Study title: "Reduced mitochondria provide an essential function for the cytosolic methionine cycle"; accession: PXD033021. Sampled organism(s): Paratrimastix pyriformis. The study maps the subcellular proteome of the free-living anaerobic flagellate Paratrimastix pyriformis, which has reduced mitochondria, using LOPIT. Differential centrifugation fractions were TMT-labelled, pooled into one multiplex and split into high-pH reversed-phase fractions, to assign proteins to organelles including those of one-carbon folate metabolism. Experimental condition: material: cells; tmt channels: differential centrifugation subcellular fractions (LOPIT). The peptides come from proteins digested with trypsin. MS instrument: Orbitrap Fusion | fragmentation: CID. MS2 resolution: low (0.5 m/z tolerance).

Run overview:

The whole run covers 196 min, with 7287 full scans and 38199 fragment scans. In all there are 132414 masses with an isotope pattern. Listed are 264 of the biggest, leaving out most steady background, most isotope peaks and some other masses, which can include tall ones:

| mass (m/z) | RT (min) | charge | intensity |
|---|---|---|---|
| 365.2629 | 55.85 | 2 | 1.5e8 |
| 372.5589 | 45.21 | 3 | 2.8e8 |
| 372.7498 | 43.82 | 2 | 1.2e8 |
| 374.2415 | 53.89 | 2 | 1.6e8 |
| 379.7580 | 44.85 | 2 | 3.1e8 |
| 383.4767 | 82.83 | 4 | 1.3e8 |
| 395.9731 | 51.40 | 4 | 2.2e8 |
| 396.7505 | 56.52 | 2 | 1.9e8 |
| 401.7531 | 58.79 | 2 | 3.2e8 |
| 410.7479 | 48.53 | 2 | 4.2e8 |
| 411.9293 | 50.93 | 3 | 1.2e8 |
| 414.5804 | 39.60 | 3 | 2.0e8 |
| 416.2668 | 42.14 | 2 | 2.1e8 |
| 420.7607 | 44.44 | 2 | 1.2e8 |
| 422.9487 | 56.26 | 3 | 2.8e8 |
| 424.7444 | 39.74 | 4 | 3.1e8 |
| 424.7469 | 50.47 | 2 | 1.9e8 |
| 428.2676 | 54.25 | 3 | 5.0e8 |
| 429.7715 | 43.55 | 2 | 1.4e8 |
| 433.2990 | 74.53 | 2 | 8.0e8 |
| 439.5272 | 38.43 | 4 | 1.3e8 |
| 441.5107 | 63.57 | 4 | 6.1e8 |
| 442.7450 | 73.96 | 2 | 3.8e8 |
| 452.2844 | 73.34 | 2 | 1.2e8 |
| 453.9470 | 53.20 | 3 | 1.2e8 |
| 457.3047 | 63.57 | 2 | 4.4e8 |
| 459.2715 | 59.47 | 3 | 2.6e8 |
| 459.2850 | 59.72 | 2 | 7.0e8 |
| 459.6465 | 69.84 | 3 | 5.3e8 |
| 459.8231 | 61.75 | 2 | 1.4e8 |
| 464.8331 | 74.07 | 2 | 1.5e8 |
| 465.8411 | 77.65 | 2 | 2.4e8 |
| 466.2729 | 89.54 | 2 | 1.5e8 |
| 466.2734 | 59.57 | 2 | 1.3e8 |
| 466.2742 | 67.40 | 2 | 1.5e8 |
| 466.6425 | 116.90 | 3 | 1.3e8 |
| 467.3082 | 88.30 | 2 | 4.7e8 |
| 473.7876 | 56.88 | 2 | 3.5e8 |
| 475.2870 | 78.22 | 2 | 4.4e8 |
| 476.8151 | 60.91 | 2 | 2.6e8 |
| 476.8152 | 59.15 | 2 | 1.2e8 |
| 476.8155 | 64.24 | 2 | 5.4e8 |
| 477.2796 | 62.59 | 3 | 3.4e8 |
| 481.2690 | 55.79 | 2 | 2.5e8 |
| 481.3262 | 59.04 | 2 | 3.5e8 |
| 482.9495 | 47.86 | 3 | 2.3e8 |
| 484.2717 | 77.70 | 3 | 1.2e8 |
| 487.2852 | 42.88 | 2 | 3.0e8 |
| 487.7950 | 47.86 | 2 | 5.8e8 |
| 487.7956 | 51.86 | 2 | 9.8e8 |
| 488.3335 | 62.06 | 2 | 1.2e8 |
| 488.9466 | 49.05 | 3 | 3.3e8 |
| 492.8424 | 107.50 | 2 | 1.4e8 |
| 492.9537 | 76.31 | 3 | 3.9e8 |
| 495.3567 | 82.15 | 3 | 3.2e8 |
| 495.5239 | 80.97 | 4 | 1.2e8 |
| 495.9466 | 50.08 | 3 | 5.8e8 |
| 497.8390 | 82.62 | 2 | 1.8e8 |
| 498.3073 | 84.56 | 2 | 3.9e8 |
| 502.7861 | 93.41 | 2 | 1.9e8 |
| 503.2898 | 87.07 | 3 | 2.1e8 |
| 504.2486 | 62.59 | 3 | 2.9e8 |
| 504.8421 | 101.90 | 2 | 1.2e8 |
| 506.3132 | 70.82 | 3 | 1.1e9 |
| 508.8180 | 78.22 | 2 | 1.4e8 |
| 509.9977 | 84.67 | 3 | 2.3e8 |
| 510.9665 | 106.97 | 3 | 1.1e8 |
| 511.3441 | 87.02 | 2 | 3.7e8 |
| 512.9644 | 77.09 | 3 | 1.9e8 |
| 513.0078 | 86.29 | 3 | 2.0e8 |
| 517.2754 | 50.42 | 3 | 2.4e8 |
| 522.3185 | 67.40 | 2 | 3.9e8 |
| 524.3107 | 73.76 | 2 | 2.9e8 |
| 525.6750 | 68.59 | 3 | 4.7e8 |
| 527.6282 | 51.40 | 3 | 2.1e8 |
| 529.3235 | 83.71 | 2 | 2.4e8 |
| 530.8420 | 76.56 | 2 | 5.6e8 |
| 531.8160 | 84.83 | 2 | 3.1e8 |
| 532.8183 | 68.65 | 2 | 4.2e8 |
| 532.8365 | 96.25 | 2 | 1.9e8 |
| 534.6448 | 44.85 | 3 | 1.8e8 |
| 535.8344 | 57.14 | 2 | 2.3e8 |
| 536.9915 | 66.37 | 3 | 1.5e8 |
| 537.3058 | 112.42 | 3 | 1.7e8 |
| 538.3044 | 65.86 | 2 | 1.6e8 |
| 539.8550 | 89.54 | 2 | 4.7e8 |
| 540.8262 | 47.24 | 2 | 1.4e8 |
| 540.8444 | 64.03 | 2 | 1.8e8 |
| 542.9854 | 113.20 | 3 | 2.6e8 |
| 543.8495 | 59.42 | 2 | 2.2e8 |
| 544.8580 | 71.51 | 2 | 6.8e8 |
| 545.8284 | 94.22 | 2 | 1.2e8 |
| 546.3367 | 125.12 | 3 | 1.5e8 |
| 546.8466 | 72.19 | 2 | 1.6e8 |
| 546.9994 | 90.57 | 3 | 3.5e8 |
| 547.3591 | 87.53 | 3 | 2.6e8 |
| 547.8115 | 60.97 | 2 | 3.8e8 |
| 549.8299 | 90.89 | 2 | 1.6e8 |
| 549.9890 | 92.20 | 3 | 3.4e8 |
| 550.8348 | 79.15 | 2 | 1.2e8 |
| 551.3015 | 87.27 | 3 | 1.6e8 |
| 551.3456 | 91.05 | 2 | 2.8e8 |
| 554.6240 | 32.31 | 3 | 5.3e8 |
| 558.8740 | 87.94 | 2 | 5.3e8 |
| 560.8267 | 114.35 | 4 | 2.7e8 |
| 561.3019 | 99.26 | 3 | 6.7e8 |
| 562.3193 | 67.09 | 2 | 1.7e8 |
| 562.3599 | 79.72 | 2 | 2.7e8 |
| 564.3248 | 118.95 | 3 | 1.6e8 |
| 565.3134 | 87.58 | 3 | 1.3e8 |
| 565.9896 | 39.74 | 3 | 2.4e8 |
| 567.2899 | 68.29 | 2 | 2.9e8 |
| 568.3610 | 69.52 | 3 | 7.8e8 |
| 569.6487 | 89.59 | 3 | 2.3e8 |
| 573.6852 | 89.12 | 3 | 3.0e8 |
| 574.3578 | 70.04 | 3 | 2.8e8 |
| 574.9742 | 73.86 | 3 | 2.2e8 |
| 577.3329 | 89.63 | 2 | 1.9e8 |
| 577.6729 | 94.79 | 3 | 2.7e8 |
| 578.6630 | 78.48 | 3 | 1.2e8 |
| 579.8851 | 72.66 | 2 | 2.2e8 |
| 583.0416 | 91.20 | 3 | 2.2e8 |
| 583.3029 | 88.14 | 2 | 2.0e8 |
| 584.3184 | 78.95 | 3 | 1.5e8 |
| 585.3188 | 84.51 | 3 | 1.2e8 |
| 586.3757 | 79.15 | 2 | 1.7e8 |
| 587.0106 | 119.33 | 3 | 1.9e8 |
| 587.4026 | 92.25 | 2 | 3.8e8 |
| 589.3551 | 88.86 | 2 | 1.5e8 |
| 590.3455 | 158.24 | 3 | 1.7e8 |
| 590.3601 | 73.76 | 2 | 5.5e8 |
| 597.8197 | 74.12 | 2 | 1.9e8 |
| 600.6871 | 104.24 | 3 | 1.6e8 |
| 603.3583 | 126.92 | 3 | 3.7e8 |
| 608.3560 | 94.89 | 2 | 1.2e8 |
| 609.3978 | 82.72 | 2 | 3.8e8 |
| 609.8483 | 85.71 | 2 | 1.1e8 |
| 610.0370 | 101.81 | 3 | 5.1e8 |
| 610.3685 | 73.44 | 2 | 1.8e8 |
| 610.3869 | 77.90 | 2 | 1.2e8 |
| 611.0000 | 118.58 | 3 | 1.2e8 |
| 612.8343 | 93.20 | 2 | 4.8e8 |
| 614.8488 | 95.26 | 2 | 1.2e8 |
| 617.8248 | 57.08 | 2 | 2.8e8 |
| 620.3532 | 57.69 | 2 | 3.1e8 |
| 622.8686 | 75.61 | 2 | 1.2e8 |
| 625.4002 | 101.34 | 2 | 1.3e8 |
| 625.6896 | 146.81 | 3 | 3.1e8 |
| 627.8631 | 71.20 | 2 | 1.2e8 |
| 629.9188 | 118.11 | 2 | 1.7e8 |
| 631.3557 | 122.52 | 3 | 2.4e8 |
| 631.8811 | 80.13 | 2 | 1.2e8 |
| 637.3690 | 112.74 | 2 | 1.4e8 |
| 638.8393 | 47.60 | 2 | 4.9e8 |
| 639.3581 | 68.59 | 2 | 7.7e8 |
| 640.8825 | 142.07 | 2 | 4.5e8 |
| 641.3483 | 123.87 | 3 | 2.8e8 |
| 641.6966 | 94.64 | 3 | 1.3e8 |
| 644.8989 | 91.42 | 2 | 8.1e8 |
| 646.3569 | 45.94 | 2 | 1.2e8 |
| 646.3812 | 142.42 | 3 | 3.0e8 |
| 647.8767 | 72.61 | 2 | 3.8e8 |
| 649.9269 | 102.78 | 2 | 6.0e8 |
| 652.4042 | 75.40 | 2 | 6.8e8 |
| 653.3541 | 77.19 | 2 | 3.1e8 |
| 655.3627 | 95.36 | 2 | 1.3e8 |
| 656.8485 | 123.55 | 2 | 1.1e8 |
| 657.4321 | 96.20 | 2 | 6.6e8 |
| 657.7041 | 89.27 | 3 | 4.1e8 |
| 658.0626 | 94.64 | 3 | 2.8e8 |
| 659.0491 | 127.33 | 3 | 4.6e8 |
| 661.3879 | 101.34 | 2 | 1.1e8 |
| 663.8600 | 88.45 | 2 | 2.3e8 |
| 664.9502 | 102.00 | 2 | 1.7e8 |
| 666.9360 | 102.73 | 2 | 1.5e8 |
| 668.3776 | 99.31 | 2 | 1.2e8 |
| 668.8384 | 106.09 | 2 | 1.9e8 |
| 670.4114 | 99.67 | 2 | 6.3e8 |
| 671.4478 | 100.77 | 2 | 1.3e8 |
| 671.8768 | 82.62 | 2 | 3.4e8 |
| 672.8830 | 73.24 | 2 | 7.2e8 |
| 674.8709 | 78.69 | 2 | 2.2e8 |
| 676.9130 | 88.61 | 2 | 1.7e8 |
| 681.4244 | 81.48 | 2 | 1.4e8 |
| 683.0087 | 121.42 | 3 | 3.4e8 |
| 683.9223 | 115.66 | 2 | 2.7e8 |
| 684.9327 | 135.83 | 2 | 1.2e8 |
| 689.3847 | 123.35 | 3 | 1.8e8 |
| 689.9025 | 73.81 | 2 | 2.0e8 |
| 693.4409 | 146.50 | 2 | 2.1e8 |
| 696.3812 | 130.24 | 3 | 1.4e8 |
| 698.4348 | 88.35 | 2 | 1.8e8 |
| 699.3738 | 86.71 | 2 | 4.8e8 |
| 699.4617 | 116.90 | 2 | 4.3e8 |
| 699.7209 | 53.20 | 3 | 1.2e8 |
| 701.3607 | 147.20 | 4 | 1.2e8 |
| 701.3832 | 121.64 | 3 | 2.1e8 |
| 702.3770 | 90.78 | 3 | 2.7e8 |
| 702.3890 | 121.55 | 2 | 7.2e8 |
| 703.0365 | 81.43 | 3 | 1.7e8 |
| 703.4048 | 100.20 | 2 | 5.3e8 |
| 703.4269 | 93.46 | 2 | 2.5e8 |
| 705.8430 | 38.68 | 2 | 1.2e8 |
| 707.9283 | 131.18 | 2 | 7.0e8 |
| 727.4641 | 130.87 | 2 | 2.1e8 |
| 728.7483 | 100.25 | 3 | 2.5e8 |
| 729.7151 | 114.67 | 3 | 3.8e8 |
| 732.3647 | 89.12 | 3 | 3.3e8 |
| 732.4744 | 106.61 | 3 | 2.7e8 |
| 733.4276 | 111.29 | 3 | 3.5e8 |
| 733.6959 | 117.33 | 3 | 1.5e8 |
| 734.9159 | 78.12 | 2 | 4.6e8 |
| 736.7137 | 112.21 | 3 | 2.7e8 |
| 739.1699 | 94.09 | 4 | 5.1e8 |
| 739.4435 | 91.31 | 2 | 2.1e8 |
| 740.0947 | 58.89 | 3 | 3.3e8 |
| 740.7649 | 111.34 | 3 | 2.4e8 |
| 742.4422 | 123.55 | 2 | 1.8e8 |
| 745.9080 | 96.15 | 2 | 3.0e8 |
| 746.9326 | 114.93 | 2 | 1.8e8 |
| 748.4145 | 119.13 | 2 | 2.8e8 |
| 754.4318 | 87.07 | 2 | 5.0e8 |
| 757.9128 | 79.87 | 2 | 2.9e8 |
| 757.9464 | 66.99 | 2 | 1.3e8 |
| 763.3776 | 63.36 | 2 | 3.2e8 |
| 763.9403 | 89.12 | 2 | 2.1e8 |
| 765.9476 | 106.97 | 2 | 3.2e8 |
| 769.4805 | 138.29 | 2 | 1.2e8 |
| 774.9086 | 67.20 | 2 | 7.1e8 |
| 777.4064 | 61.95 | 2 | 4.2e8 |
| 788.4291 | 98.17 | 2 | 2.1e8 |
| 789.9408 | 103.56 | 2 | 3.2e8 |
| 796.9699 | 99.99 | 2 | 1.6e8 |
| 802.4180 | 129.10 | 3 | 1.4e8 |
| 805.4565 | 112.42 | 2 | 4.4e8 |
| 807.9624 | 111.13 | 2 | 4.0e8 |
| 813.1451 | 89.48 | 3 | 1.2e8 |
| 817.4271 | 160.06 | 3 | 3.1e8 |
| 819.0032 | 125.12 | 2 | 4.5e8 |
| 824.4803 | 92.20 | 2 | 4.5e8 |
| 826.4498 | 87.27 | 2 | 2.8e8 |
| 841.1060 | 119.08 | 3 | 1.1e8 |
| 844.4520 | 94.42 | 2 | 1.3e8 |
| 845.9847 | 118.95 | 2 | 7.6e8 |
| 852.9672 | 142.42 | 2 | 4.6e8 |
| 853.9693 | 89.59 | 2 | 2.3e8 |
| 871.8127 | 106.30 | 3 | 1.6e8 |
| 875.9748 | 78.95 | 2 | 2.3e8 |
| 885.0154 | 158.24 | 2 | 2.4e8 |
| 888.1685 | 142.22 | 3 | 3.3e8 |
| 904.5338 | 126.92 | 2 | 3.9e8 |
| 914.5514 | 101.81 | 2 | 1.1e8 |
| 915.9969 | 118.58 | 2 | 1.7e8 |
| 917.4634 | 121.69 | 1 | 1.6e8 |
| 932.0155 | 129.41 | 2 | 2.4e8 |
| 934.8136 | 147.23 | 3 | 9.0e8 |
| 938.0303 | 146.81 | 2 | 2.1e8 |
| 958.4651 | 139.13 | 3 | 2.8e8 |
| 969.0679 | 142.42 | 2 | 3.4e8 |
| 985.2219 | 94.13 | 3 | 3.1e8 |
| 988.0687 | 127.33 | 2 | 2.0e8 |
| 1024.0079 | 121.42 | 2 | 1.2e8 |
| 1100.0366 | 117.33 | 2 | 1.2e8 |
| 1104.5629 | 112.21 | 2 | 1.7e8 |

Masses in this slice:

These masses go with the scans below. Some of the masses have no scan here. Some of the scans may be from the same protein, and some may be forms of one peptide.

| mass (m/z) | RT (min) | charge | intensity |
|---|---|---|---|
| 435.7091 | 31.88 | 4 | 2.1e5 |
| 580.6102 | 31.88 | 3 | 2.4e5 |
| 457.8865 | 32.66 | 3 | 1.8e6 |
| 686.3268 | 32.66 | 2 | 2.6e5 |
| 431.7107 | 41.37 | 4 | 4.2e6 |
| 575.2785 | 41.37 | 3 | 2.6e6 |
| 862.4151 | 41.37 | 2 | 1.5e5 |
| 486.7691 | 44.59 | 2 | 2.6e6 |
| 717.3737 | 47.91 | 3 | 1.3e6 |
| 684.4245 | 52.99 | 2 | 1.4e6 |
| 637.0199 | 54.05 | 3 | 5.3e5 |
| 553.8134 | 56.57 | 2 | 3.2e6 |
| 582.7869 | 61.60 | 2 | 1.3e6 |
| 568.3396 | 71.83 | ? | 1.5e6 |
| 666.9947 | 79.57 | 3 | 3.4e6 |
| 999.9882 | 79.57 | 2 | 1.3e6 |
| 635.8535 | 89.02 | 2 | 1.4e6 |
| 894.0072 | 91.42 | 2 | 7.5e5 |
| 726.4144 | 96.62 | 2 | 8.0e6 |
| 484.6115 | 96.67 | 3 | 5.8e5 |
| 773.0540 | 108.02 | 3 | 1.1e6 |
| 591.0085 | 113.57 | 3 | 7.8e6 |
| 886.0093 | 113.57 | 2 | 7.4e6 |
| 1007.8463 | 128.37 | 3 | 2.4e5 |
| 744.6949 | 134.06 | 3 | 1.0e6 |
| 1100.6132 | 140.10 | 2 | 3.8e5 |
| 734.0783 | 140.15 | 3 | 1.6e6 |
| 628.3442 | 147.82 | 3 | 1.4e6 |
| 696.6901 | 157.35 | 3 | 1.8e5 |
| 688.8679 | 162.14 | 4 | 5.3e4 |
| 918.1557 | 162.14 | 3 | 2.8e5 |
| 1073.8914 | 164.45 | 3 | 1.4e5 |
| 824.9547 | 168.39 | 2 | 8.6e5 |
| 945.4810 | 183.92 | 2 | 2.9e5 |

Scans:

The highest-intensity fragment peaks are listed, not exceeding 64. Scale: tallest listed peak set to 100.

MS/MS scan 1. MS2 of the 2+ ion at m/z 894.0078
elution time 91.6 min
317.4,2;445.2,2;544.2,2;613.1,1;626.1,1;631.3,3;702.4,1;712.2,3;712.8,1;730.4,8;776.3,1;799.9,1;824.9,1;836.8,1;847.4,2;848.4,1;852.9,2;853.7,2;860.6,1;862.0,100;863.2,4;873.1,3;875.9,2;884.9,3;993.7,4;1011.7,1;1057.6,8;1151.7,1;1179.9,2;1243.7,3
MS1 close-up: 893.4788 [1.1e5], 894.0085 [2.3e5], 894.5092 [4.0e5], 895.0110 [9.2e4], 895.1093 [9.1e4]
Assignments: y10 = 1057.6 | y12 = 1243.7 | b4 = 631.3 | b5 = 730.4 | b8-H2O = 993.7 | parent-H2O++ = 884.9
Rank 1: (+229.16)-SQVSVPLAGM(+15.99)VQAVR
P(correct): 0.99
Protein: Histidine ammonia-lyase (PAPYR_117, A0ABQ8UWS1)

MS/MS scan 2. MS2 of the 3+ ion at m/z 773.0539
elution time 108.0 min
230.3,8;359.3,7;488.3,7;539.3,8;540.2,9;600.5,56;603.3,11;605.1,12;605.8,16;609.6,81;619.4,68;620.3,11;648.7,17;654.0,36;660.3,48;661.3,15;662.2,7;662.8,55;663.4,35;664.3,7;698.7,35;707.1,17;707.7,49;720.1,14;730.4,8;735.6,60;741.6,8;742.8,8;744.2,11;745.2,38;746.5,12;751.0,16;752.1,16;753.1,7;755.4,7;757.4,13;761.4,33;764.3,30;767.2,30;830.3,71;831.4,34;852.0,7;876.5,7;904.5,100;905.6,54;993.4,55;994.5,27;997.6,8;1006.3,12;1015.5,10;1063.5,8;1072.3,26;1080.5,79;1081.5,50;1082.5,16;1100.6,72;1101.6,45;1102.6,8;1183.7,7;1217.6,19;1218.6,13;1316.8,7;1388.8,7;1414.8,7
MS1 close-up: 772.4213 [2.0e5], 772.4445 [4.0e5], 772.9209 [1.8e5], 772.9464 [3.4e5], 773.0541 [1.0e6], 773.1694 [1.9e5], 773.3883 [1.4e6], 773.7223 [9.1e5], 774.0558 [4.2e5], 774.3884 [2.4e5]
Assignments: y7 = 830.3 | y8 = 993.4 | y9 = 1080.5 | y10 = 1217.6 | y10++ = 609.6 | y12++ = 707.7 | b1 = 359.3 | b3 = 603.3 | b4 = 660.3 | b6 = 904.5 | b8 = 1100.6 | b9++ = 619.4 | b10++ = 662.8 | b11++ = 744.2 | b16++ = 1015.5 | b17++ = 1072.3 | b11-H2O++ = 735.6 | a6 = 876.5 | y17+++ or b10-H2O++ = 654.0 | parent-H2O+++ = 767.2 | b4 13C = 661.3 | y7 13C = 831.4 | b6 13C = 905.6 | y8 13C = 994.5 | y9 13C = 1081.5 | b8 13C = 1101.6 | y10 13C = 1218.6
Rank 1: (+229.16)-ELMGLMPVHSYGPC(+57.02)LNNR
P(correct): 0.99
Protein: Fucosyltransferase (PAPYR_7480, A0ABQ8UEJ2)

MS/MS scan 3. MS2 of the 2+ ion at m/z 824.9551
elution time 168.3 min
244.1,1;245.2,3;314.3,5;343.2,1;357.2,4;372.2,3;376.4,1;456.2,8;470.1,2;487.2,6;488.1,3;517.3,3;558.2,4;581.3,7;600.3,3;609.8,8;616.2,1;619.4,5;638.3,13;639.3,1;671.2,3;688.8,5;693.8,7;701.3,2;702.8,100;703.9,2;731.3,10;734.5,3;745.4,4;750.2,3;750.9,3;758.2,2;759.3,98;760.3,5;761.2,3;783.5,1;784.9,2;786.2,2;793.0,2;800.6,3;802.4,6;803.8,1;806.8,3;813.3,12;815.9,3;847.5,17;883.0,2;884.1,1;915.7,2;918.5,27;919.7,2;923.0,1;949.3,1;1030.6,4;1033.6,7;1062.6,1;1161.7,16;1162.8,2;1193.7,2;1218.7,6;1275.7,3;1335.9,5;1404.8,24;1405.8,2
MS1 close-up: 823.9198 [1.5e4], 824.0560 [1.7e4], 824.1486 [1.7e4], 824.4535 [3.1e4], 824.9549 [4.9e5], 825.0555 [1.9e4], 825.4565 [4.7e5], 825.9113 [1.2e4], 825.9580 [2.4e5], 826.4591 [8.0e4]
Assignments: y2 = 245.2 | y7 = 731.3 | y8 = 802.4 | y10 = 1030.6 | y11 = 1193.7 | b3 = 619.4 | b4 = 734.5 | b5 = 847.5 | b6 = 918.5 | b7 = 1033.6 | b8 = 1161.7 | b9 = 1218.7 | b10 = 1275.7 | b11 = 1404.8 | parent-H2O++ = 815.9 | b6 13C = 919.7 | b8 13C = 1162.8 | b11 13C = 1405.8
Rank 1: (+229.16)-LIYDLADQGGEIL
P(correct): 0.99
Protein: Histidine ammonia-lyase (PAPYR_117, A0ABQ8UWS1)

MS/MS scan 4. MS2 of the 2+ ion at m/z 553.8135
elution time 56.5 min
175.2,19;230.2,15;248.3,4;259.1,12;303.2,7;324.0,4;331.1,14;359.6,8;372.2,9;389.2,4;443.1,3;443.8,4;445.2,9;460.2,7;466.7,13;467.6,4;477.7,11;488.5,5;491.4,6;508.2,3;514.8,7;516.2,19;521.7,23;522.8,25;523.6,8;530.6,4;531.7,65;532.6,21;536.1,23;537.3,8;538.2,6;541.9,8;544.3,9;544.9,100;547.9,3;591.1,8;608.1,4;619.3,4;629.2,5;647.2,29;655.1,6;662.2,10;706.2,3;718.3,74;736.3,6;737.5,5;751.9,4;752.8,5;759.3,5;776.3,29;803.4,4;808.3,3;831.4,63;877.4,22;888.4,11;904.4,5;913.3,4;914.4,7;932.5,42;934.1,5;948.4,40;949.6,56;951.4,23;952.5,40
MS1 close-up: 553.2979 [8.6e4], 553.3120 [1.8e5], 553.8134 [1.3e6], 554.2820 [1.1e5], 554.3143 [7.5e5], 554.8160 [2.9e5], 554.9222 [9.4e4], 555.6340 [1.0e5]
Assignments: y1 = 175.2 | y3 = 389.2 | y4 = 460.2 | y5 = 591.1 | y6 = 662.2 | y7 = 776.3 | b1 = 331.1 | b2 = 445.2 | b3 = 516.2 | b4 = 647.2 | b5 = 718.3 | b6 = 831.4 | b7 = 932.5 | y2-NH3 = 259.1 | y3-NH3 = 372.2 | y4-NH3 = 443.1 | y7-NH3 = 759.3 | b4-H2O = 629.2 | b7-H2O = 914.4 | a1 = 303.2 | a4 = 619.3 | a6 = 803.4 | parent-H2O++ = 544.9
Rank 1: (+229.16)-TNAMALTR
P(correct): 0.99
Protein: Fucosyltransferase (PAPYR_7480, A0ABQ8UEJ2)

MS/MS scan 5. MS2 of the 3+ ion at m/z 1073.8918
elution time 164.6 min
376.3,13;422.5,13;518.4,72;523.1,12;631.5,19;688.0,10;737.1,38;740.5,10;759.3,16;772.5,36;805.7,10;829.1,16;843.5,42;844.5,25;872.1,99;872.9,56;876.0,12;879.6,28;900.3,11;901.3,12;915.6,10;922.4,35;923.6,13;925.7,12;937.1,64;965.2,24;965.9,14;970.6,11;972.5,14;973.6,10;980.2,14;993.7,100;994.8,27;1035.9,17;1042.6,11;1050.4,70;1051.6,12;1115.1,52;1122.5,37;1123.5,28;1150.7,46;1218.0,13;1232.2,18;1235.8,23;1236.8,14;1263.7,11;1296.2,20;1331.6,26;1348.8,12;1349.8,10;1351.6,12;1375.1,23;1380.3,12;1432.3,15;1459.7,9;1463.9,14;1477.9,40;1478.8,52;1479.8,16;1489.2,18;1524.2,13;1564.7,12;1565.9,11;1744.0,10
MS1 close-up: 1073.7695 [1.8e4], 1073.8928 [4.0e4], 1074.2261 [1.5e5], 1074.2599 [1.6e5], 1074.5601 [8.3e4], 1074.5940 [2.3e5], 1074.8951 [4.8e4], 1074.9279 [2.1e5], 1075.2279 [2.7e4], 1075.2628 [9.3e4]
Assignments: y1 = 376.3 | y5 = 843.5 | y5++ = 422.5 | y6 = 972.5 | y9 = 1348.8 | y16-H2O++ = 970.6 | y13++ or b14++ = 872.1 | b11-H2O or y10-H2O = 1459.7 | y10 or b11 = 1477.9 | y5 13C = 844.5 | y6 13C = 973.6 | y9 13C = 1349.8
Rank 1: (+229.16)-VIVWDSFWGSAPPAEQTFEPC(+57.02)PLK(+229.16)
P(correct): 0.60
Protein: Fucosyltransferase (PAPYR_7480, A0ABQ8UEJ2), if the peptide is right

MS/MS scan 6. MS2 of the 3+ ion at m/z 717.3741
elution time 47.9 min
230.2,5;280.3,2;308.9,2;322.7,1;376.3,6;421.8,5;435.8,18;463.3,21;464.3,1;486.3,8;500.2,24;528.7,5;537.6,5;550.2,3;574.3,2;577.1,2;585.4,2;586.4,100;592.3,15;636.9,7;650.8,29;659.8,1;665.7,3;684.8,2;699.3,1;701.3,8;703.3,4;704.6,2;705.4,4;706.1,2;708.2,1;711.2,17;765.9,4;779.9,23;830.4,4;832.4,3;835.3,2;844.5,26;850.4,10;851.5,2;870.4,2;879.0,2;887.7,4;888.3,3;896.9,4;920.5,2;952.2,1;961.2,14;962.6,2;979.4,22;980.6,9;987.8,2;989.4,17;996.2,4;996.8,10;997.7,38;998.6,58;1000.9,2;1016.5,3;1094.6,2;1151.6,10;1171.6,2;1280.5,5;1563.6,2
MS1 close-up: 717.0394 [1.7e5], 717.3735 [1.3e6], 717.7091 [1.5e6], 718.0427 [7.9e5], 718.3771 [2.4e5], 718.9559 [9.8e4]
Assignments: y1 = 376.3 | y2 = 463.3 | y3 = 592.3 | y5 = 850.4 | y6 = 979.4 | y7 = 1094.6 | y8 = 1151.6 | y9 = 1280.5 | y10++ = 705.4 | y12 = 1563.6 | b4++ = 435.8 | b5++ = 500.2 | b6++ = 528.7 | b7 = 1171.6 | b7++ = 586.4 | b8++ = 650.8 | b10++ = 779.9 | b11++ = 844.5 | y4-H2O = 703.3 | y5-H2O = 832.4 | b12-H2O++ = 879.0 | parent-H2O+++ = 711.2 | y2 13C = 464.3 | y5 13C = 851.5 | y6 13C = 980.6
Rank 1: (+229.16)-K(+229.16)GPEEGDEEEESK(+229.16)
P(correct): 0.99
Protein: Histidine ammonia-lyase (PAPYR_117, A0ABQ8UWS1)

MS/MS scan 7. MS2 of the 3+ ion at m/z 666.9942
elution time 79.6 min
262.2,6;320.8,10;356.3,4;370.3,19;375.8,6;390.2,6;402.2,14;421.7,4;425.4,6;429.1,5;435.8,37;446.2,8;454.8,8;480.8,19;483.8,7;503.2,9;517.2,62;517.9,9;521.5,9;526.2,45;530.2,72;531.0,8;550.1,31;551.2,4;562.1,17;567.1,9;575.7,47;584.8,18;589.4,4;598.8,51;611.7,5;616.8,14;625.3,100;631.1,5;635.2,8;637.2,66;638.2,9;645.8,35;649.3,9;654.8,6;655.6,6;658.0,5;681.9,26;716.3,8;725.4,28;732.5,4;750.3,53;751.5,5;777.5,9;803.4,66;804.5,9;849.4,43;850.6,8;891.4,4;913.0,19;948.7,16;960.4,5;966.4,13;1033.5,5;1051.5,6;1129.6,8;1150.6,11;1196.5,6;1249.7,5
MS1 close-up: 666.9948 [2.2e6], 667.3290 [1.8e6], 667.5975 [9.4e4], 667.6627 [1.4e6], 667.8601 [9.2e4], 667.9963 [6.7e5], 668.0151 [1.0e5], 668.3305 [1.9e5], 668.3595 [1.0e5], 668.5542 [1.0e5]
Assignments: y2 = 262.2 | y3 = 390.2 | y4 = 550.1 | y5 = 637.2 | y6 = 750.3 | y6++ = 375.8 | y7 = 849.4 | y7++ = 425.4 | y8 = 948.7 | y10++ = 611.7 | b3 = 562.1 | b4 = 649.3 | b5 = 777.5 | b6 = 891.4 | b7 = 1051.5 | b7++ = 526.2 | b8 = 1150.6 | b8++ = 575.7 | b9 = 1249.7 | b9++ = 625.3 | b10++ = 681.9 | b11++ = 725.4 | b14++ = 913.0 | b7-H2O = 1033.5 | b7-H2O++ = 517.2 | b11-H2O++ = 716.3 | y4 13C = 551.2 | y5 13C = 638.2
Rank 1: (+229.16)-ANFSQNC(+57.02)VVLSC(+57.02)QSR
P(correct): 0.99
Protein: Defective in cullin neddylation protein (PAPYR_654, A0ABQ8UU55)

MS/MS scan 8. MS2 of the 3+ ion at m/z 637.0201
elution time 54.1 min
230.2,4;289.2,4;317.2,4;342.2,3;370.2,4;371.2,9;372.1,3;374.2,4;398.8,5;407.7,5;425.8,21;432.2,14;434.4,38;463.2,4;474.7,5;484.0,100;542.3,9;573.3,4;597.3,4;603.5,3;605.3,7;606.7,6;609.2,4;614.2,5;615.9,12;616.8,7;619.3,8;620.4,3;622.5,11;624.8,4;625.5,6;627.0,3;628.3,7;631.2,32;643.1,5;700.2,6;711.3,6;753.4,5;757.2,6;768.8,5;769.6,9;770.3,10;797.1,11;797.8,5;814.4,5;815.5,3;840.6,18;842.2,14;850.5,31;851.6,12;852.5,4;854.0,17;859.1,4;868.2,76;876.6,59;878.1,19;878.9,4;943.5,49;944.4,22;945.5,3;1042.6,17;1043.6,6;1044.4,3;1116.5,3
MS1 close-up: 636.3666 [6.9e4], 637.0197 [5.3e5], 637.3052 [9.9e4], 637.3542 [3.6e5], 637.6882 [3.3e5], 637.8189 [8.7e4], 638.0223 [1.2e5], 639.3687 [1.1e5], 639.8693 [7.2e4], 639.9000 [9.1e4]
Assignments: y3 = 371.2 | y8++ = 434.4 | y9++ = 484.0 | y12++ = 605.3 | y17++ = 797.1 | b1 = 317.2 | b2 = 374.2 | b4 = 542.3 | b8 = 814.4 | b9 = 943.5 | b10 = 1042.6 | b17++ = 868.2 | y8-NH3 = 850.5 | b9-H2O++ = 463.2 | a1 = 289.2 | y7 or b15++ = 770.3 | parent-H2O+++ = 631.2 | b8 13C = 815.5 | y8-NH3 13C = 851.6 | b9 13C = 944.4 | b10 13C = 1043.6
Rank 1: (+229.16)-SGPATGGGEVPGVSRPVR
P(correct): 0.99
Protein: Fucosyltransferase (PAPYR_7480, A0ABQ8UEJ2)

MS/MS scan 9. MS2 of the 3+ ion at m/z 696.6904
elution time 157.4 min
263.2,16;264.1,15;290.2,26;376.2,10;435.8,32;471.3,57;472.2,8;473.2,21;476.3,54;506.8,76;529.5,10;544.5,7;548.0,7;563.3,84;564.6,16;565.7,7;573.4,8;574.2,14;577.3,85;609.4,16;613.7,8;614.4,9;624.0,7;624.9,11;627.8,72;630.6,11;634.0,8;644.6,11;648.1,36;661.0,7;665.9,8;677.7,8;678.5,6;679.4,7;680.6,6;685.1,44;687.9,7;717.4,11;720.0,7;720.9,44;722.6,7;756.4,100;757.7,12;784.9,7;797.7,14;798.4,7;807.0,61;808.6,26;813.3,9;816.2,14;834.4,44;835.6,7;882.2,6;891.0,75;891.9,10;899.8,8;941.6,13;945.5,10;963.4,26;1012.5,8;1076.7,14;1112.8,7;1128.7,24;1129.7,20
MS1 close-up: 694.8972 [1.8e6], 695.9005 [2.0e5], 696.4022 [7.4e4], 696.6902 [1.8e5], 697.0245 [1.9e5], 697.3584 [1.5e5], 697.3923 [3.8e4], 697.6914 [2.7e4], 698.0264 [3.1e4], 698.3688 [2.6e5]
Assignments: y2 = 290.2 | y3 = 476.3 | y4 = 577.3 | y5 = 648.1 | y6 = 834.4 | y7 = 963.4 | y8 = 1076.7 | y9++ = 574.2 | b6 = 813.3 | b8 = 941.6 | b8++ = 471.3 | b9 = 1012.5 | b9++ = 506.8 | b10++ = 563.3 | b11++ = 627.8 | b12++ = 720.9 | b13++ = 756.4 | b14++ = 807.0 | y7-H2O = 945.5 | b15-H2O++ = 891.0
Rank 1: (+229.16)-C(+57.02)PAAALGAALEWATWDR
P(correct): 0.99
Protein: NAD-dependent protein deacetylase Sirt2 (PAPYR_1070, A0ABQ8UTH4)

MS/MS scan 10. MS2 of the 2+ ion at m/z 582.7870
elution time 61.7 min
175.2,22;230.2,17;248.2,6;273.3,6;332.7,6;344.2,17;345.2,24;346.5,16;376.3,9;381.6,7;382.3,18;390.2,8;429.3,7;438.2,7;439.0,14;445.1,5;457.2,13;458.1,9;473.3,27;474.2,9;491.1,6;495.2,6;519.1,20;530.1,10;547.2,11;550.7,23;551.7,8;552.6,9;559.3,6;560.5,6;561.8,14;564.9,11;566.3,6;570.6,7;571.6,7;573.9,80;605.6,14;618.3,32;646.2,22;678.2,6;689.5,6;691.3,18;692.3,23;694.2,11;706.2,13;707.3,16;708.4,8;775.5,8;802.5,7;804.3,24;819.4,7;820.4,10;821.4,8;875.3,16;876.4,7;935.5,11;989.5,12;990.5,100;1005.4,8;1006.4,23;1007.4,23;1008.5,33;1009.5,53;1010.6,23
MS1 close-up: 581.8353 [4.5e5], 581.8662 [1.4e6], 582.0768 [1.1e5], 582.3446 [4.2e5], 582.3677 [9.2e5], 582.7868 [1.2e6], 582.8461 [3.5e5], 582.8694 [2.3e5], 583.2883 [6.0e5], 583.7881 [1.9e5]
Assignments: y1 = 175.2 | y4 = 547.2 | y5 = 646.2 | b1 = 390.2 | b2 = 519.1 | b3 = 618.3 | b4 = 804.3 | b5 = 875.3 | b6 = 990.5 | y4-NH3 = 530.1 | a2 = 491.1 | parent-H2O++ = 573.9 | b5 13C = 876.4
Rank 1: (+229.16)-C(+57.02)EVWADR
P(correct): 0.99
Protein: Histidine ammonia-lyase (PAPYR_117, A0ABQ8UWS1)

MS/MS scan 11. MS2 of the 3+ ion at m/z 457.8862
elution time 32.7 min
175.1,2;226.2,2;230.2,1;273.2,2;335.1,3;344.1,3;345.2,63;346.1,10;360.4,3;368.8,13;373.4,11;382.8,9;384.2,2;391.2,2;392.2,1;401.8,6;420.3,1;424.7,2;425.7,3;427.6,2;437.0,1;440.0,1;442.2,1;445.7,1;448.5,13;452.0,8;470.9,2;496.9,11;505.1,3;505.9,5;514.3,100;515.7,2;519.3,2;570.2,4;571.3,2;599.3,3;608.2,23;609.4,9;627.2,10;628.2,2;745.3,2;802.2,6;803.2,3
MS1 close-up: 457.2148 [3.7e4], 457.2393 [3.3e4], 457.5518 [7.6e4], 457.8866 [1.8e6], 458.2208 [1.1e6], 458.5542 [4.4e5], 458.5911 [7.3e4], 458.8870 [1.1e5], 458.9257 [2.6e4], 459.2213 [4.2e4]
Assignments: y2 = 335.1 | y4 = 608.2 | y5 = 745.3 | y5++ = 373.4 | y6 = 802.2 | y6++ = 401.8 | y8++ = 514.3 | b1 = 345.2 | b2 = 442.2 | b3 = 570.2 | b4 = 627.2 | b5++ = 382.8 | b7++ = 519.3 | parent-H2O+++ = 452.0 | b3 13C = 571.3 | y4 13C = 609.4 | b4 13C = 628.2 | y6 13C = 803.2
Rank 1: (+229.16)-DPQGHC(+57.02)LC(+57.02)R
P(correct): 0.99
Protein: Defective in cullin neddylation protein (PAPYR_654, A0ABQ8UU55)

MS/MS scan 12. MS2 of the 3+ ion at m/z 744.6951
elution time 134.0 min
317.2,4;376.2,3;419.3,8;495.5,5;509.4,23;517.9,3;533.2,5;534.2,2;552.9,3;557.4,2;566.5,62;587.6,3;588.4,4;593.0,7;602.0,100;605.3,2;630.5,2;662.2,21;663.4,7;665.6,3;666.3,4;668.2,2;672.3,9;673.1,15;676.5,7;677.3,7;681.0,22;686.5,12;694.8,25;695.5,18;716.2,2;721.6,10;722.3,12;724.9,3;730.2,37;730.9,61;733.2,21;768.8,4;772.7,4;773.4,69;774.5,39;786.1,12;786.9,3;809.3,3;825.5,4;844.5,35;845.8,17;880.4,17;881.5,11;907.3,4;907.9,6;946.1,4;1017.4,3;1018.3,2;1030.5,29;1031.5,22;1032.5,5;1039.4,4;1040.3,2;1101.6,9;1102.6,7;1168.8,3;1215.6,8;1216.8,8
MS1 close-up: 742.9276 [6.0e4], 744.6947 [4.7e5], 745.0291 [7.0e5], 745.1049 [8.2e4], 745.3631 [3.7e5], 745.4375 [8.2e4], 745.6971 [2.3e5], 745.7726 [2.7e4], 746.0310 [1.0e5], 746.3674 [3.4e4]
Assignments: y3 = 419.3 | y5 = 605.3 | y6 = 676.5 | y7 = 773.4 | y8 = 844.5 | y9 = 1030.5 | y10 = 1101.6 | y11 = 1215.6 | y14++ = 786.1 | b3 = 662.2 | b4 = 809.3 | b5 = 880.4 | b6 = 1017.4 | b6++ = 509.4 | b7++ = 566.5 | b8++ = 602.0 | b9++ = 694.8 | b10++ = 730.2 | y5-NH3 = 588.4 | b10-H2O++ = 721.6 | b3 13C = 663.4 | y7 13C = 774.5 | b5 13C = 881.5 | b6 13C = 1018.3 | y9 13C = 1031.5 | y10 13C = 1102.6
Rank 1: (+229.16)-MWDFAHNAWAPAADIMR
P(correct): 0.99
Protein: Histidine ammonia-lyase (PAPYR_117, A0ABQ8UWS1)

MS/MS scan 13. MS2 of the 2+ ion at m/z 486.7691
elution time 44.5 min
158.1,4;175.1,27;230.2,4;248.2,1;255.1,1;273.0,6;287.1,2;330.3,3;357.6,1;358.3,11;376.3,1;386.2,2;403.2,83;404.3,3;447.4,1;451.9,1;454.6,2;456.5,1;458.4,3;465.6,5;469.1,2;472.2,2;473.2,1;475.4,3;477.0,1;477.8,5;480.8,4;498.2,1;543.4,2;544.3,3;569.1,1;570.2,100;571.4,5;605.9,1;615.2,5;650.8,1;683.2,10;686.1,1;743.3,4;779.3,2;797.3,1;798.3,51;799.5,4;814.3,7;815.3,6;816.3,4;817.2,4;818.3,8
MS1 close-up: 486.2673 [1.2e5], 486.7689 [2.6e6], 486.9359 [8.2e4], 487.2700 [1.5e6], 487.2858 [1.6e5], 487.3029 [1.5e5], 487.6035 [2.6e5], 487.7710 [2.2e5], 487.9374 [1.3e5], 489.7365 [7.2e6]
Assignments: y1 = 175.1 | y3 = 403.2 | y5 = 615.2 | b1 = 287.1 | b2 = 358.3 | b4 = 570.2 | b5 = 683.2 | b6 = 798.3 | y2-NH3 = 273.0 | parent-H2O++ = 477.8 | y3 13C = 404.3
Rank 1: (+229.16)-GAPDIDR
P(correct): 0.85
Protein: Fucosyltransferase (PAPYR_7480, A0ABQ8UEJ2)

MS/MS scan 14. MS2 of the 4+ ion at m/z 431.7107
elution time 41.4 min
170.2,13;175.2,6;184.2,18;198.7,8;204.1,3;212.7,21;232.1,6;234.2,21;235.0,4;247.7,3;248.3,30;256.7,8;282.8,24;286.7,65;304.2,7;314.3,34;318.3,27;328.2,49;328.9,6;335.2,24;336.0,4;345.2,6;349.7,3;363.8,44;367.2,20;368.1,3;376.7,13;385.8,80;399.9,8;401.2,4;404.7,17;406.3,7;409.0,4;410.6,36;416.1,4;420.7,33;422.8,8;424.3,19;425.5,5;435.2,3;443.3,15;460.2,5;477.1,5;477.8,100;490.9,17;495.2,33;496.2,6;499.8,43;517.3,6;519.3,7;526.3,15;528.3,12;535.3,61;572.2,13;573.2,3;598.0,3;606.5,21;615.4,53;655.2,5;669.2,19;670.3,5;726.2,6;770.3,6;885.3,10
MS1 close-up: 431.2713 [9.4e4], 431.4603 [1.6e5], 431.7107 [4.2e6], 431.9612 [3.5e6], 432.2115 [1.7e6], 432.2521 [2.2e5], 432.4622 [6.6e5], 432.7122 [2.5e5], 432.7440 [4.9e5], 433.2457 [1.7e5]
Assignments: y1 = 175.2 | y2 = 304.2 | y3 = 435.2 | y4 = 572.2 | y4++ = 286.7 | y5 = 669.2 | y5++ = 335.2 | y6 = 770.3 | y6++ = 385.8 | y7 = 885.3 | y7++ = 443.3 | y8++ = 499.8 | y9++ = 535.3 | y10++ = 615.4 | y10+++ = 410.6 | b1 = 367.2 | b1++ = 184.2 | b2 = 424.3 | b2++ = 212.7 | b3 = 495.2 | b3++ = 248.3 | b4 = 655.2 | b4++ = 328.2 | b5 = 726.2 | b5++ = 363.8 | b6++ = 420.7 | b7++ = 477.8 | b8++ = 528.3 | y6-H2O++ = 376.7 | y8-H2O++ = 490.9 | y9-H2O++ = 526.3 | b1 13C = 368.1 | b3 13C = 496.2 | y4 13C = 573.2 | y5 13C = 670.3
Rank 1: (+229.16)-HGAC(+57.02)ALDTPHMER
P(correct): 0.99
Protein: Histidine ammonia-lyase (PAPYR_117, A0ABQ8UWS1)

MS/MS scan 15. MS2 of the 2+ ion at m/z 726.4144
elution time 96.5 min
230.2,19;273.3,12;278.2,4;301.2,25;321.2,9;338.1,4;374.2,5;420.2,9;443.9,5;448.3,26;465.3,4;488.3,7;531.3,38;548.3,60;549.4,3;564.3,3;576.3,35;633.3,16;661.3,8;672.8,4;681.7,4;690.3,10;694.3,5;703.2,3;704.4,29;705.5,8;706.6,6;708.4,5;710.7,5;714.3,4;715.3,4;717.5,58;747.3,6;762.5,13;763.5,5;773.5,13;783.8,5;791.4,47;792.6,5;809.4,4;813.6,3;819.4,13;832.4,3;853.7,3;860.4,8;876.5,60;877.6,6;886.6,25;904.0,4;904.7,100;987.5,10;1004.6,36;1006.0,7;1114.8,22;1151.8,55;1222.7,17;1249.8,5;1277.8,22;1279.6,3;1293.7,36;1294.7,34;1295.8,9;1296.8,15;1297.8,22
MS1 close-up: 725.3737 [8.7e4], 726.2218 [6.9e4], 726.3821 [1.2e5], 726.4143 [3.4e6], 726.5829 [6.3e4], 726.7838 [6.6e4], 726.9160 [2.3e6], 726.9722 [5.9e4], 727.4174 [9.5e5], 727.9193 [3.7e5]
Assignments: y2 = 338.1 | y5 = 661.3 | y6 = 762.5 | y7 = 819.4 | y8 = 876.5 | y9 = 1004.6 | y10 = 1151.8 | b1 = 301.2 | b2 = 448.3 | b3 = 576.3 | b4 = 633.3 | b5 = 690.3 | b6 = 791.4 | b7 = 904.7 | b9 = 1114.8 | b10 = 1277.8 | y2-NH3 = 321.2 | y4-NH3 = 531.3 | y9-NH3 = 987.5 | b6-H2O = 773.5 | b7-H2O = 886.6 | a1 = 273.3 | a2 = 420.2 | a10 = 1249.8 | y4 or a3 = 548.3 | parent-H2O++ = 717.5 | b6 13C = 792.6 | y8 13C = 877.6
Rank 1: (+229.16)-AFQGGTIPLYR
P(correct): 0.99
Protein: Fucosyltransferase (PAPYR_7480, A0ABQ8UEJ2)

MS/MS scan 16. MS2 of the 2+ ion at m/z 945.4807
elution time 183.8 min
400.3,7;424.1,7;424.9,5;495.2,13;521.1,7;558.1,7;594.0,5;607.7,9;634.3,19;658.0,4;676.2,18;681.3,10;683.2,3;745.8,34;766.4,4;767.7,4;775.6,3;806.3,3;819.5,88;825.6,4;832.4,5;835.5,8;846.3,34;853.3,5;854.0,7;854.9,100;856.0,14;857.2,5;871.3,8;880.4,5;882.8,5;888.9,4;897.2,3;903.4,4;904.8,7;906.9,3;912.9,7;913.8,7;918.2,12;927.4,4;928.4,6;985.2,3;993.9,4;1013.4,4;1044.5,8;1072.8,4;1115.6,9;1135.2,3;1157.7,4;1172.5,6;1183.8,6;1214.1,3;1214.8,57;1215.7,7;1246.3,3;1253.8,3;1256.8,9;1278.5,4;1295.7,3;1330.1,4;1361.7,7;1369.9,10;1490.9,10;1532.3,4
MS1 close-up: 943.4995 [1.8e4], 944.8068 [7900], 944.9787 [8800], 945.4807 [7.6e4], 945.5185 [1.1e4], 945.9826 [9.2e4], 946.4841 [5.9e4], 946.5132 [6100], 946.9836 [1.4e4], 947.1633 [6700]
Assignments: y3 = 400.3 | y5 = 676.2 | y7 = 846.3 | y11 = 1256.8 | y12 = 1369.9 | b2 = 521.1 | b3 = 634.3 | b8 = 1115.6 | b9 = 1214.8 | b10 = 1361.7 | b11 = 1490.9 | b9 13C = 1215.7
Rank 1: (+229.16)-YQLPDPTAVFEFAY
P(correct): 0.99
Protein: NAD-dependent protein deacetylase Sirt2 (PAPYR_1070, A0ABQ8UTH4)

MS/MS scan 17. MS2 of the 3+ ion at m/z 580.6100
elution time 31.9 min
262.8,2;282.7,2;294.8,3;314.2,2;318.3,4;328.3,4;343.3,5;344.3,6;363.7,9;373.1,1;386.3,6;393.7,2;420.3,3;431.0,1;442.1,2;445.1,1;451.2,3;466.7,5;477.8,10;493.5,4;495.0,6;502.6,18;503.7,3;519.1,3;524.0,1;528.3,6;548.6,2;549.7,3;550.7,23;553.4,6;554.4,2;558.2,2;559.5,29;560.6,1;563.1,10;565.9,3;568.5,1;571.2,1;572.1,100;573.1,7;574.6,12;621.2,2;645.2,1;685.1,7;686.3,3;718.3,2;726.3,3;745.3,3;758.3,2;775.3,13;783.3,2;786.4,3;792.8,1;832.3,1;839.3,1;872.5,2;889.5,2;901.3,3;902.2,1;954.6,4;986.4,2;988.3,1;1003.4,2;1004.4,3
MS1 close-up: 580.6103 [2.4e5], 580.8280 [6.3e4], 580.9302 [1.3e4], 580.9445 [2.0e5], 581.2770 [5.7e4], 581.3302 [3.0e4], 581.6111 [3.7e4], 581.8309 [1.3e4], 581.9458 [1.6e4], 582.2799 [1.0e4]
Against scan 14, the neutral mass is about 15.99 Da heavier. Shared peaks include that scan's b3, b5, b5++, b6++, b7++ and b8++. Shifted by that mass, divided by the ion's charge: scan 14's y5 to 685.1, y6++ to 393.7, y7 to 901.3.
Assignments: y5 = 685.1 | y6++ = 393.7 | y7 = 901.3 | b3 = 495.0 | b5 = 726.3 | b5++ = 363.7 | b6++ = 420.3 | b7++ = 477.8 | b8++ = 528.3 | b12++ = 783.3 | parent-H2O+++ = 574.6 | y5 13C = 686.3 | y7 13C = 902.2
Rank 1: (+229.16)-HGAC(+57.02)ALDTPHM(+15.99)ER
P(correct): 0.99
Protein: Histidine ammonia-lyase (PAPYR_117, A0ABQ8UWS1)

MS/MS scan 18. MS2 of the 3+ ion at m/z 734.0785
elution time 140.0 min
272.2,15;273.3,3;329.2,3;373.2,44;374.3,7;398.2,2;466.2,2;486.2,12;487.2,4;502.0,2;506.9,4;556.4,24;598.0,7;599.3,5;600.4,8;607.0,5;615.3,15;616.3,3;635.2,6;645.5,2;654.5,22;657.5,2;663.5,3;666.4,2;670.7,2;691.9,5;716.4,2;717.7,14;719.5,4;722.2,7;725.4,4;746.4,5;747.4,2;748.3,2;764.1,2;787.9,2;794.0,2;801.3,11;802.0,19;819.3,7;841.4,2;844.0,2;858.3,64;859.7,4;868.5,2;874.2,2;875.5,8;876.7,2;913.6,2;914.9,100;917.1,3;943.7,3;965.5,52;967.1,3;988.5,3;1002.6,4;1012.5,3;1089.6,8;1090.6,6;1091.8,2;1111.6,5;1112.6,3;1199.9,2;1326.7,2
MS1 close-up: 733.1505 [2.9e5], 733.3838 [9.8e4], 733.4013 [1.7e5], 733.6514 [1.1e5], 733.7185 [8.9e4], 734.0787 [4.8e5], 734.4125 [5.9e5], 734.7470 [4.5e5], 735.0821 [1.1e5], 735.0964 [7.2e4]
Assignments: y2 = 272.2 | y3 = 373.2 | y4 = 486.2 | y5 = 599.3 | y6 = 746.4 | y7 = 875.5 | y9 = 1089.6 | b5 = 615.3 | b7 = 841.4 | b9 = 1012.5 | b9++ = 506.9 | b10 = 1111.6 | b10++ = 556.4 | b11++ = 607.0 | b12++ = 663.5 | b14++ = 801.3 | b15++ = 858.3 | b16++ = 914.9 | b17++ = 965.5 | b12-H2O++ = 654.5 | y3 13C = 374.3 | y4 13C = 487.2 | b5 13C = 616.3 | y6 13C = 747.4 | y7 13C = 876.7 | y9 13C = 1090.6 | b10 13C = 1112.6
Rank 1: (+229.16)-ASGGLPEGNVTIEFLITPR
P(correct): 0.99
Protein: Defective in cullin neddylation protein (PAPYR_654, A0ABQ8UU55)

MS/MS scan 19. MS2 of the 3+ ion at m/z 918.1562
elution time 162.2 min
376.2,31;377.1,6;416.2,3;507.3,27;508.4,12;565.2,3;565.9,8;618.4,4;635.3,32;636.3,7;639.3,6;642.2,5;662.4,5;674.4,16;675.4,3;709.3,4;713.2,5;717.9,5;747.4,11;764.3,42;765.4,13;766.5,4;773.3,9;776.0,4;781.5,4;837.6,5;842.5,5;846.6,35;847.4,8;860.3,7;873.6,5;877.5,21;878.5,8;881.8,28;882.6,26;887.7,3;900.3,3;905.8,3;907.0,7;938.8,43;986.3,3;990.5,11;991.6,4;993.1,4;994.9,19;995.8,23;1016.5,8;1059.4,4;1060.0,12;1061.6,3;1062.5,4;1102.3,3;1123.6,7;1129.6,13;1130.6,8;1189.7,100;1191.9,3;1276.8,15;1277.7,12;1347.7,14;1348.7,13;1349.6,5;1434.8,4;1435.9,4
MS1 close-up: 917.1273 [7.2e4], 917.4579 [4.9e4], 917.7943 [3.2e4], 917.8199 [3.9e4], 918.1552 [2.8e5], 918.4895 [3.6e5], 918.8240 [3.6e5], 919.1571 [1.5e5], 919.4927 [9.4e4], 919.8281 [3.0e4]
Assignments: y1 = 376.2 | y2 = 507.3 | y3 = 635.3 | y4 = 764.3 | y5 = 877.5 | y7 = 1061.6 | b5 = 773.3 | b7 = 1016.5 | b8 = 1129.6 | b9 = 1276.8 | b10 = 1347.7 | b11 = 1434.8 | b11++ = 717.9 | b13++ = 846.6 | b14++ = 881.8 | b15++ = 938.8 | b16++ = 994.9 | b17++ = 1060.0 | b18++ = 1123.6 | y3-NH3 = 618.4 | y4-NH3 = 747.4 | b13-H2O++ = 837.6 | b4 or b10++ = 674.4 | y6 or y15++ = 990.5 | y1 13C = 377.1 | y2 13C = 508.4 | y3 13C = 636.3 | y4 13C = 765.4 | y5 13C = 878.5 | b8 13C = 1130.6 | b9 13C = 1277.7 | b10 13C = 1348.7 | b11 13C = 1435.9
Rank 1: (+229.16)-EVTDVNELFASQEALLEQMK(+229.16)
P(correct): 0.99
Protein: Uncharacterized protein (PAPYR_306, A0ABQ8UX58)

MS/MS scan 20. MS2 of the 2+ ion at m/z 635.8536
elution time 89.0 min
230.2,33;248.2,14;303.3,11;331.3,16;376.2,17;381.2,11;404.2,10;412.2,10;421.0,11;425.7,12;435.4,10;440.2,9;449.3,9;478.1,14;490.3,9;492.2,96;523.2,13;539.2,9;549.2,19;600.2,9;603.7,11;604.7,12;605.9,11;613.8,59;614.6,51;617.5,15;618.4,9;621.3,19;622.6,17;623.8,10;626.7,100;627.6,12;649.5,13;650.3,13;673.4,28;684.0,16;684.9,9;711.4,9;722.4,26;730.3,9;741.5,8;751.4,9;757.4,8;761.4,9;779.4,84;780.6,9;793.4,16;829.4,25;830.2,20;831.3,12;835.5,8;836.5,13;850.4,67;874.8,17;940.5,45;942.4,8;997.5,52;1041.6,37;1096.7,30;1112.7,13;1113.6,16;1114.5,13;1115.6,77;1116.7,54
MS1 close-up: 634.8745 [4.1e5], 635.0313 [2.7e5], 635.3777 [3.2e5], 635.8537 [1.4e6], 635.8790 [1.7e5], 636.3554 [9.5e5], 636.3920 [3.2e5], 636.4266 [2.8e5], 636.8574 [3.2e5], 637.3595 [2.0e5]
Assignments: y4 = 492.2 | y5 = 621.3 | y6 = 722.4 | y7 = 793.4 | y8 = 940.5 | b1 = 331.3 | b3 = 549.2 | b4 = 650.3 | b5 = 779.4 | b6 = 850.4 | b7 = 997.5 | b8 = 1096.7 | y3-NH3 = 404.2 | b5-H2O = 761.4 | a5 = 751.4 | parent-H2O++ = 626.7 | b5 13C = 780.6
Rank 1: (+229.16)-TFATEAFVR
P(correct): 0.99
Protein: Histidine ammonia-lyase (PAPYR_117, A0ABQ8UWS1)

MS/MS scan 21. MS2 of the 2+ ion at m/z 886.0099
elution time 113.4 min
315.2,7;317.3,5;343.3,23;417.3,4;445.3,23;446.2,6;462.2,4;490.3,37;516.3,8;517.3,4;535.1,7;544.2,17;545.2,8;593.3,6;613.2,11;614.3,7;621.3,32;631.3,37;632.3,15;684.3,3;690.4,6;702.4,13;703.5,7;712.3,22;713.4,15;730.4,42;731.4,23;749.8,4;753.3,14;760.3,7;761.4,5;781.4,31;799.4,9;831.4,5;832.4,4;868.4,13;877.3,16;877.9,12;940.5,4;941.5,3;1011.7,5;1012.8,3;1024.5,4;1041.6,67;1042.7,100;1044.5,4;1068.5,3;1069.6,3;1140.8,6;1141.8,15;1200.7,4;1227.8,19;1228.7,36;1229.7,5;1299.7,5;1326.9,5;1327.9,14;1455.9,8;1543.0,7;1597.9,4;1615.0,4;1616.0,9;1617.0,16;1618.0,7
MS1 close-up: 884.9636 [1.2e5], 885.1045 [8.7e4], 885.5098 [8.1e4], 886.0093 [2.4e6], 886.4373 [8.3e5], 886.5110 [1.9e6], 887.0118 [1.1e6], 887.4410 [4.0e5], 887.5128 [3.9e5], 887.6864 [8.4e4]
Against scan 1, the neutral mass is about 16.00 Da lighter. The peaks in common include that scan's b4 and b5. Shifted by that mass: scan 1's y10 to 1041.6, y12 to 1227.8.
Assignments: y7 = 760.3 | y8 = 831.4 | y10 = 1041.6 | y11 = 1140.8 | y12 = 1227.8 | y13 = 1326.9 | b1 = 317.3 | b2 = 445.3 | b3 = 544.2 | b4 = 631.3 | b5 = 730.4 | b7 = 940.5 | b8 = 1011.7 | b9 = 1068.5 | y10-NH3 = 1024.5 | b4-H2O = 613.2 | b5-H2O = 712.3 | a2 = 417.3 | a3 = 516.3 | a5 = 702.4 | a6 = 799.4 | parent-H2O++ = 877.3 | parent-NH3++ = 877.9 | b2 13C = 446.2 | b3 13C = 545.2 | b4 13C = 632.3 | b5 13C = 731.4 | b8 13C = 1012.8
Rank 1: (+229.16)-SQVSVPLAGMVQAVR
P(correct): 0.99
Protein: Histidine ammonia-lyase (PAPYR_117, A0ABQ8UWS1)

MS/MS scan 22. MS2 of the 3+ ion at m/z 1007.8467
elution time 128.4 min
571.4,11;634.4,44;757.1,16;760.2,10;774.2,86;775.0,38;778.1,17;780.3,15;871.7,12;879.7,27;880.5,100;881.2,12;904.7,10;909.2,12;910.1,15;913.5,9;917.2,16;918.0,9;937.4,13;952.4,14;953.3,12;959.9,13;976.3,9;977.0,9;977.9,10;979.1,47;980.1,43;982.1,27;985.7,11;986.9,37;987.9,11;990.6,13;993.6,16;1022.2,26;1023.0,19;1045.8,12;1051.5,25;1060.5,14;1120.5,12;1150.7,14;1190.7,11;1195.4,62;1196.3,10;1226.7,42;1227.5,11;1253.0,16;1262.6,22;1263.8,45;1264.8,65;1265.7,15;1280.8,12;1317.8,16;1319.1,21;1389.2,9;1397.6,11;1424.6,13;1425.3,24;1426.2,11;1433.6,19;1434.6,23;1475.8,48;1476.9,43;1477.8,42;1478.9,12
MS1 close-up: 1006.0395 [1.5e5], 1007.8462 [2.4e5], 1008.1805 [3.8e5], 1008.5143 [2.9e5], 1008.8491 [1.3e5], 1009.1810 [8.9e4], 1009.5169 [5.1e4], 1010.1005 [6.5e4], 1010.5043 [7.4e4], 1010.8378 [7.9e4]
Assignments: y5 = 571.4 | y9 = 1051.5 | y10 = 1150.7 | y11 = 1263.8 | y13 = 1475.8 | y14++ = 917.2 | y16++ = 1022.2 | b3 = 634.4 | b9++ = 774.2 | b21++ = 1424.6 | y13 13C = 1476.9
Rank 1: (+229.16)-C(+57.02)EDC(+57.02)GQPIK(+229.16)PDIVFFGEALPDR
P(correct): 0.99
Protein: NAD-dependent protein deacetylase Sirt2 (PAPYR_1070, A0ABQ8UTH4)

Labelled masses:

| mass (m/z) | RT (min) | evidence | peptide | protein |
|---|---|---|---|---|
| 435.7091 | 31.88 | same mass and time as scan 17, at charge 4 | (+229.16)-HGAC(+57.02)ALDTPHM(+15.99)ER | Histidine ammonia-lyase (A0ABQ8UWS1) |
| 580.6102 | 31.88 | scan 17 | (+229.16)-HGAC(+57.02)ALDTPHM(+15.99)ER | Histidine ammonia-lyase (A0ABQ8UWS1) |
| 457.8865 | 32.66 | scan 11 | (+229.16)-DPQGHC(+57.02)LC(+57.02)R | Defective in cullin neddylation protein (A0ABQ8UU55) |
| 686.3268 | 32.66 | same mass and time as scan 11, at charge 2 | (+229.16)-DPQGHC(+57.02)LC(+57.02)R | Defective in cullin neddylation protein (A0ABQ8UU55) |
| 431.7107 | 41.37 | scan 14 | (+229.16)-HGAC(+57.02)ALDTPHMER | Histidine ammonia-lyase (A0ABQ8UWS1) |
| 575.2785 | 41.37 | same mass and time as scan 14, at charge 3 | (+229.16)-HGAC(+57.02)ALDTPHMER | Histidine ammonia-lyase (A0ABQ8UWS1) |
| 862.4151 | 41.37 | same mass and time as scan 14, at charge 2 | (+229.16)-HGAC(+57.02)ALDTPHMER | Histidine ammonia-lyase (A0ABQ8UWS1) |
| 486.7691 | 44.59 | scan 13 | (+229.16)-GAPDIDR | Fucosyltransferase (A0ABQ8UEJ2) |
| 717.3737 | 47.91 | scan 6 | (+229.16)-K(+229.16)GPEEGDEEEESK(+229.16) | Histidine ammonia-lyase (A0ABQ8UWS1) |
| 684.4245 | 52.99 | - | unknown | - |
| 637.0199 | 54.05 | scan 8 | (+229.16)-SGPATGGGEVPGVSRPVR | Fucosyltransferase (A0ABQ8UEJ2) |
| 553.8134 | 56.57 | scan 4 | (+229.16)-TNAMALTR | Fucosyltransferase (A0ABQ8UEJ2) |
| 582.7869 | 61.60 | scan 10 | (+229.16)-C(+57.02)EVWADR | Histidine ammonia-lyase (A0ABQ8UWS1) |
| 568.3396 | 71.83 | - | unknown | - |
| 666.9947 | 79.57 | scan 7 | (+229.16)-ANFSQNC(+57.02)VVLSC(+57.02)QSR | Defective in cullin neddylation protein (A0ABQ8UU55) |
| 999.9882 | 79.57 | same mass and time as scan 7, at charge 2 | (+229.16)-ANFSQNC(+57.02)VVLSC(+57.02)QSR | Defective in cullin neddylation protein (A0ABQ8UU55) |
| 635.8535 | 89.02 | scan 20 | (+229.16)-TFATEAFVR | Histidine ammonia-lyase (A0ABQ8UWS1) |
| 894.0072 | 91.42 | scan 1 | (+229.16)-SQVSVPLAGM(+15.99)VQAVR | Histidine ammonia-lyase (A0ABQ8UWS1) |
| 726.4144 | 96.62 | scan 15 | (+229.16)-AFQGGTIPLYR | Fucosyltransferase (A0ABQ8UEJ2) |
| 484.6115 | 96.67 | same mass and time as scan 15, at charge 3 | (+229.16)-AFQGGTIPLYR | Fucosyltransferase (A0ABQ8UEJ2) |
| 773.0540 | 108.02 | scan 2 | (+229.16)-ELMGLMPVHSYGPC(+57.02)LNNR | Fucosyltransferase (A0ABQ8UEJ2) |
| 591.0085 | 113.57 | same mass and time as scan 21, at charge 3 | (+229.16)-SQVSVPLAGMVQAVR | Histidine ammonia-lyase (A0ABQ8UWS1) |
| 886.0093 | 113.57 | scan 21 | (+229.16)-SQVSVPLAGMVQAVR | Histidine ammonia-lyase (A0ABQ8UWS1) |
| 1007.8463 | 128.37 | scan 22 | (+229.16)-C(+57.02)EDC(+57.02)GQPIK(+229.16)PDIVFFGEALPDR | NAD-dependent protein deacetylase Sirt2 (A0ABQ8UTH4) |
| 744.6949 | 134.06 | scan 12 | (+229.16)-MWDFAHNAWAPAADIMR | Histidine ammonia-lyase (A0ABQ8UWS1) |
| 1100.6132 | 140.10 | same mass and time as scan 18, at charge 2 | (+229.16)-ASGGLPEGNVTIEFLITPR | Defective in cullin neddylation protein (A0ABQ8UU55) |
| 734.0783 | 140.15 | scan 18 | (+229.16)-ASGGLPEGNVTIEFLITPR | Defective in cullin neddylation protein (A0ABQ8UU55) |
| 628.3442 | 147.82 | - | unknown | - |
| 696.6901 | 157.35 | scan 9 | (+229.16)-C(+57.02)PAAALGAALEWATWDR | NAD-dependent protein deacetylase Sirt2 (A0ABQ8UTH4) |
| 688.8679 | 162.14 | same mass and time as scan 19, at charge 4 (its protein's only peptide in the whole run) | (+229.16)-EVTDVNELFASQEALLEQMK(+229.16) | Uncharacterized protein (A0ABQ8UX58) (rests on one peptide) |
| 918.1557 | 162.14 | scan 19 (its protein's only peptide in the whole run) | (+229.16)-EVTDVNELFASQEALLEQMK(+229.16) | Uncharacterized protein (A0ABQ8UX58) (rests on one peptide) |
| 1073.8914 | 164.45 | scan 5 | (+229.16)-VIVWDSFWGSAPPAEQTFEPC(+57.02)PLK(+229.16) (uncertain) | Fucosyltransferase (A0ABQ8UEJ2), if the peptide is right |
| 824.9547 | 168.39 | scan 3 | (+229.16)-LIYDLADQGGEIL | Histidine ammonia-lyase (A0ABQ8UWS1) |
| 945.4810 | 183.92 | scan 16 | (+229.16)-YQLPDPTAVFEFAY | NAD-dependent protein deacetylase Sirt2 (A0ABQ8UTH4) |

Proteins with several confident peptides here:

- Scans 1, 3, 6, 10, 12, 14, 17, 20 and 21: 7 peptides of Histidine ammonia-lyase (PAPYR_117, A0ABQ8UWS1). These scans cover residues 169-185, 211-219, 571-583, 622-634, 649-661, 974-980 and 1021-1035 of its 1063 residues.
- Scans 2, 4, 8, 13 and 15: 5 peptides of Fucosyltransferase (PAPYR_7480, A0ABQ8UEJ2). These scans cover residues 239-256, 403-420, 427-434 and 458-475 of its 532 residues. Scan 5 may belong here too.
- Scans 7, 11 and 18: 3 peptides of Defective in cullin neddylation protein (PAPYR_654, A0ABQ8UU55). These scans cover residues 34-57 and 66-84 of its 344 residues.
- Scans 9, 16 and 22: 3 peptides of NAD-dependent protein deacetylase Sirt2 (PAPYR_1070, A0ABQ8UTH4). These scans cover residues 210-223, 319-340 and 559-575 of its 1387 residues.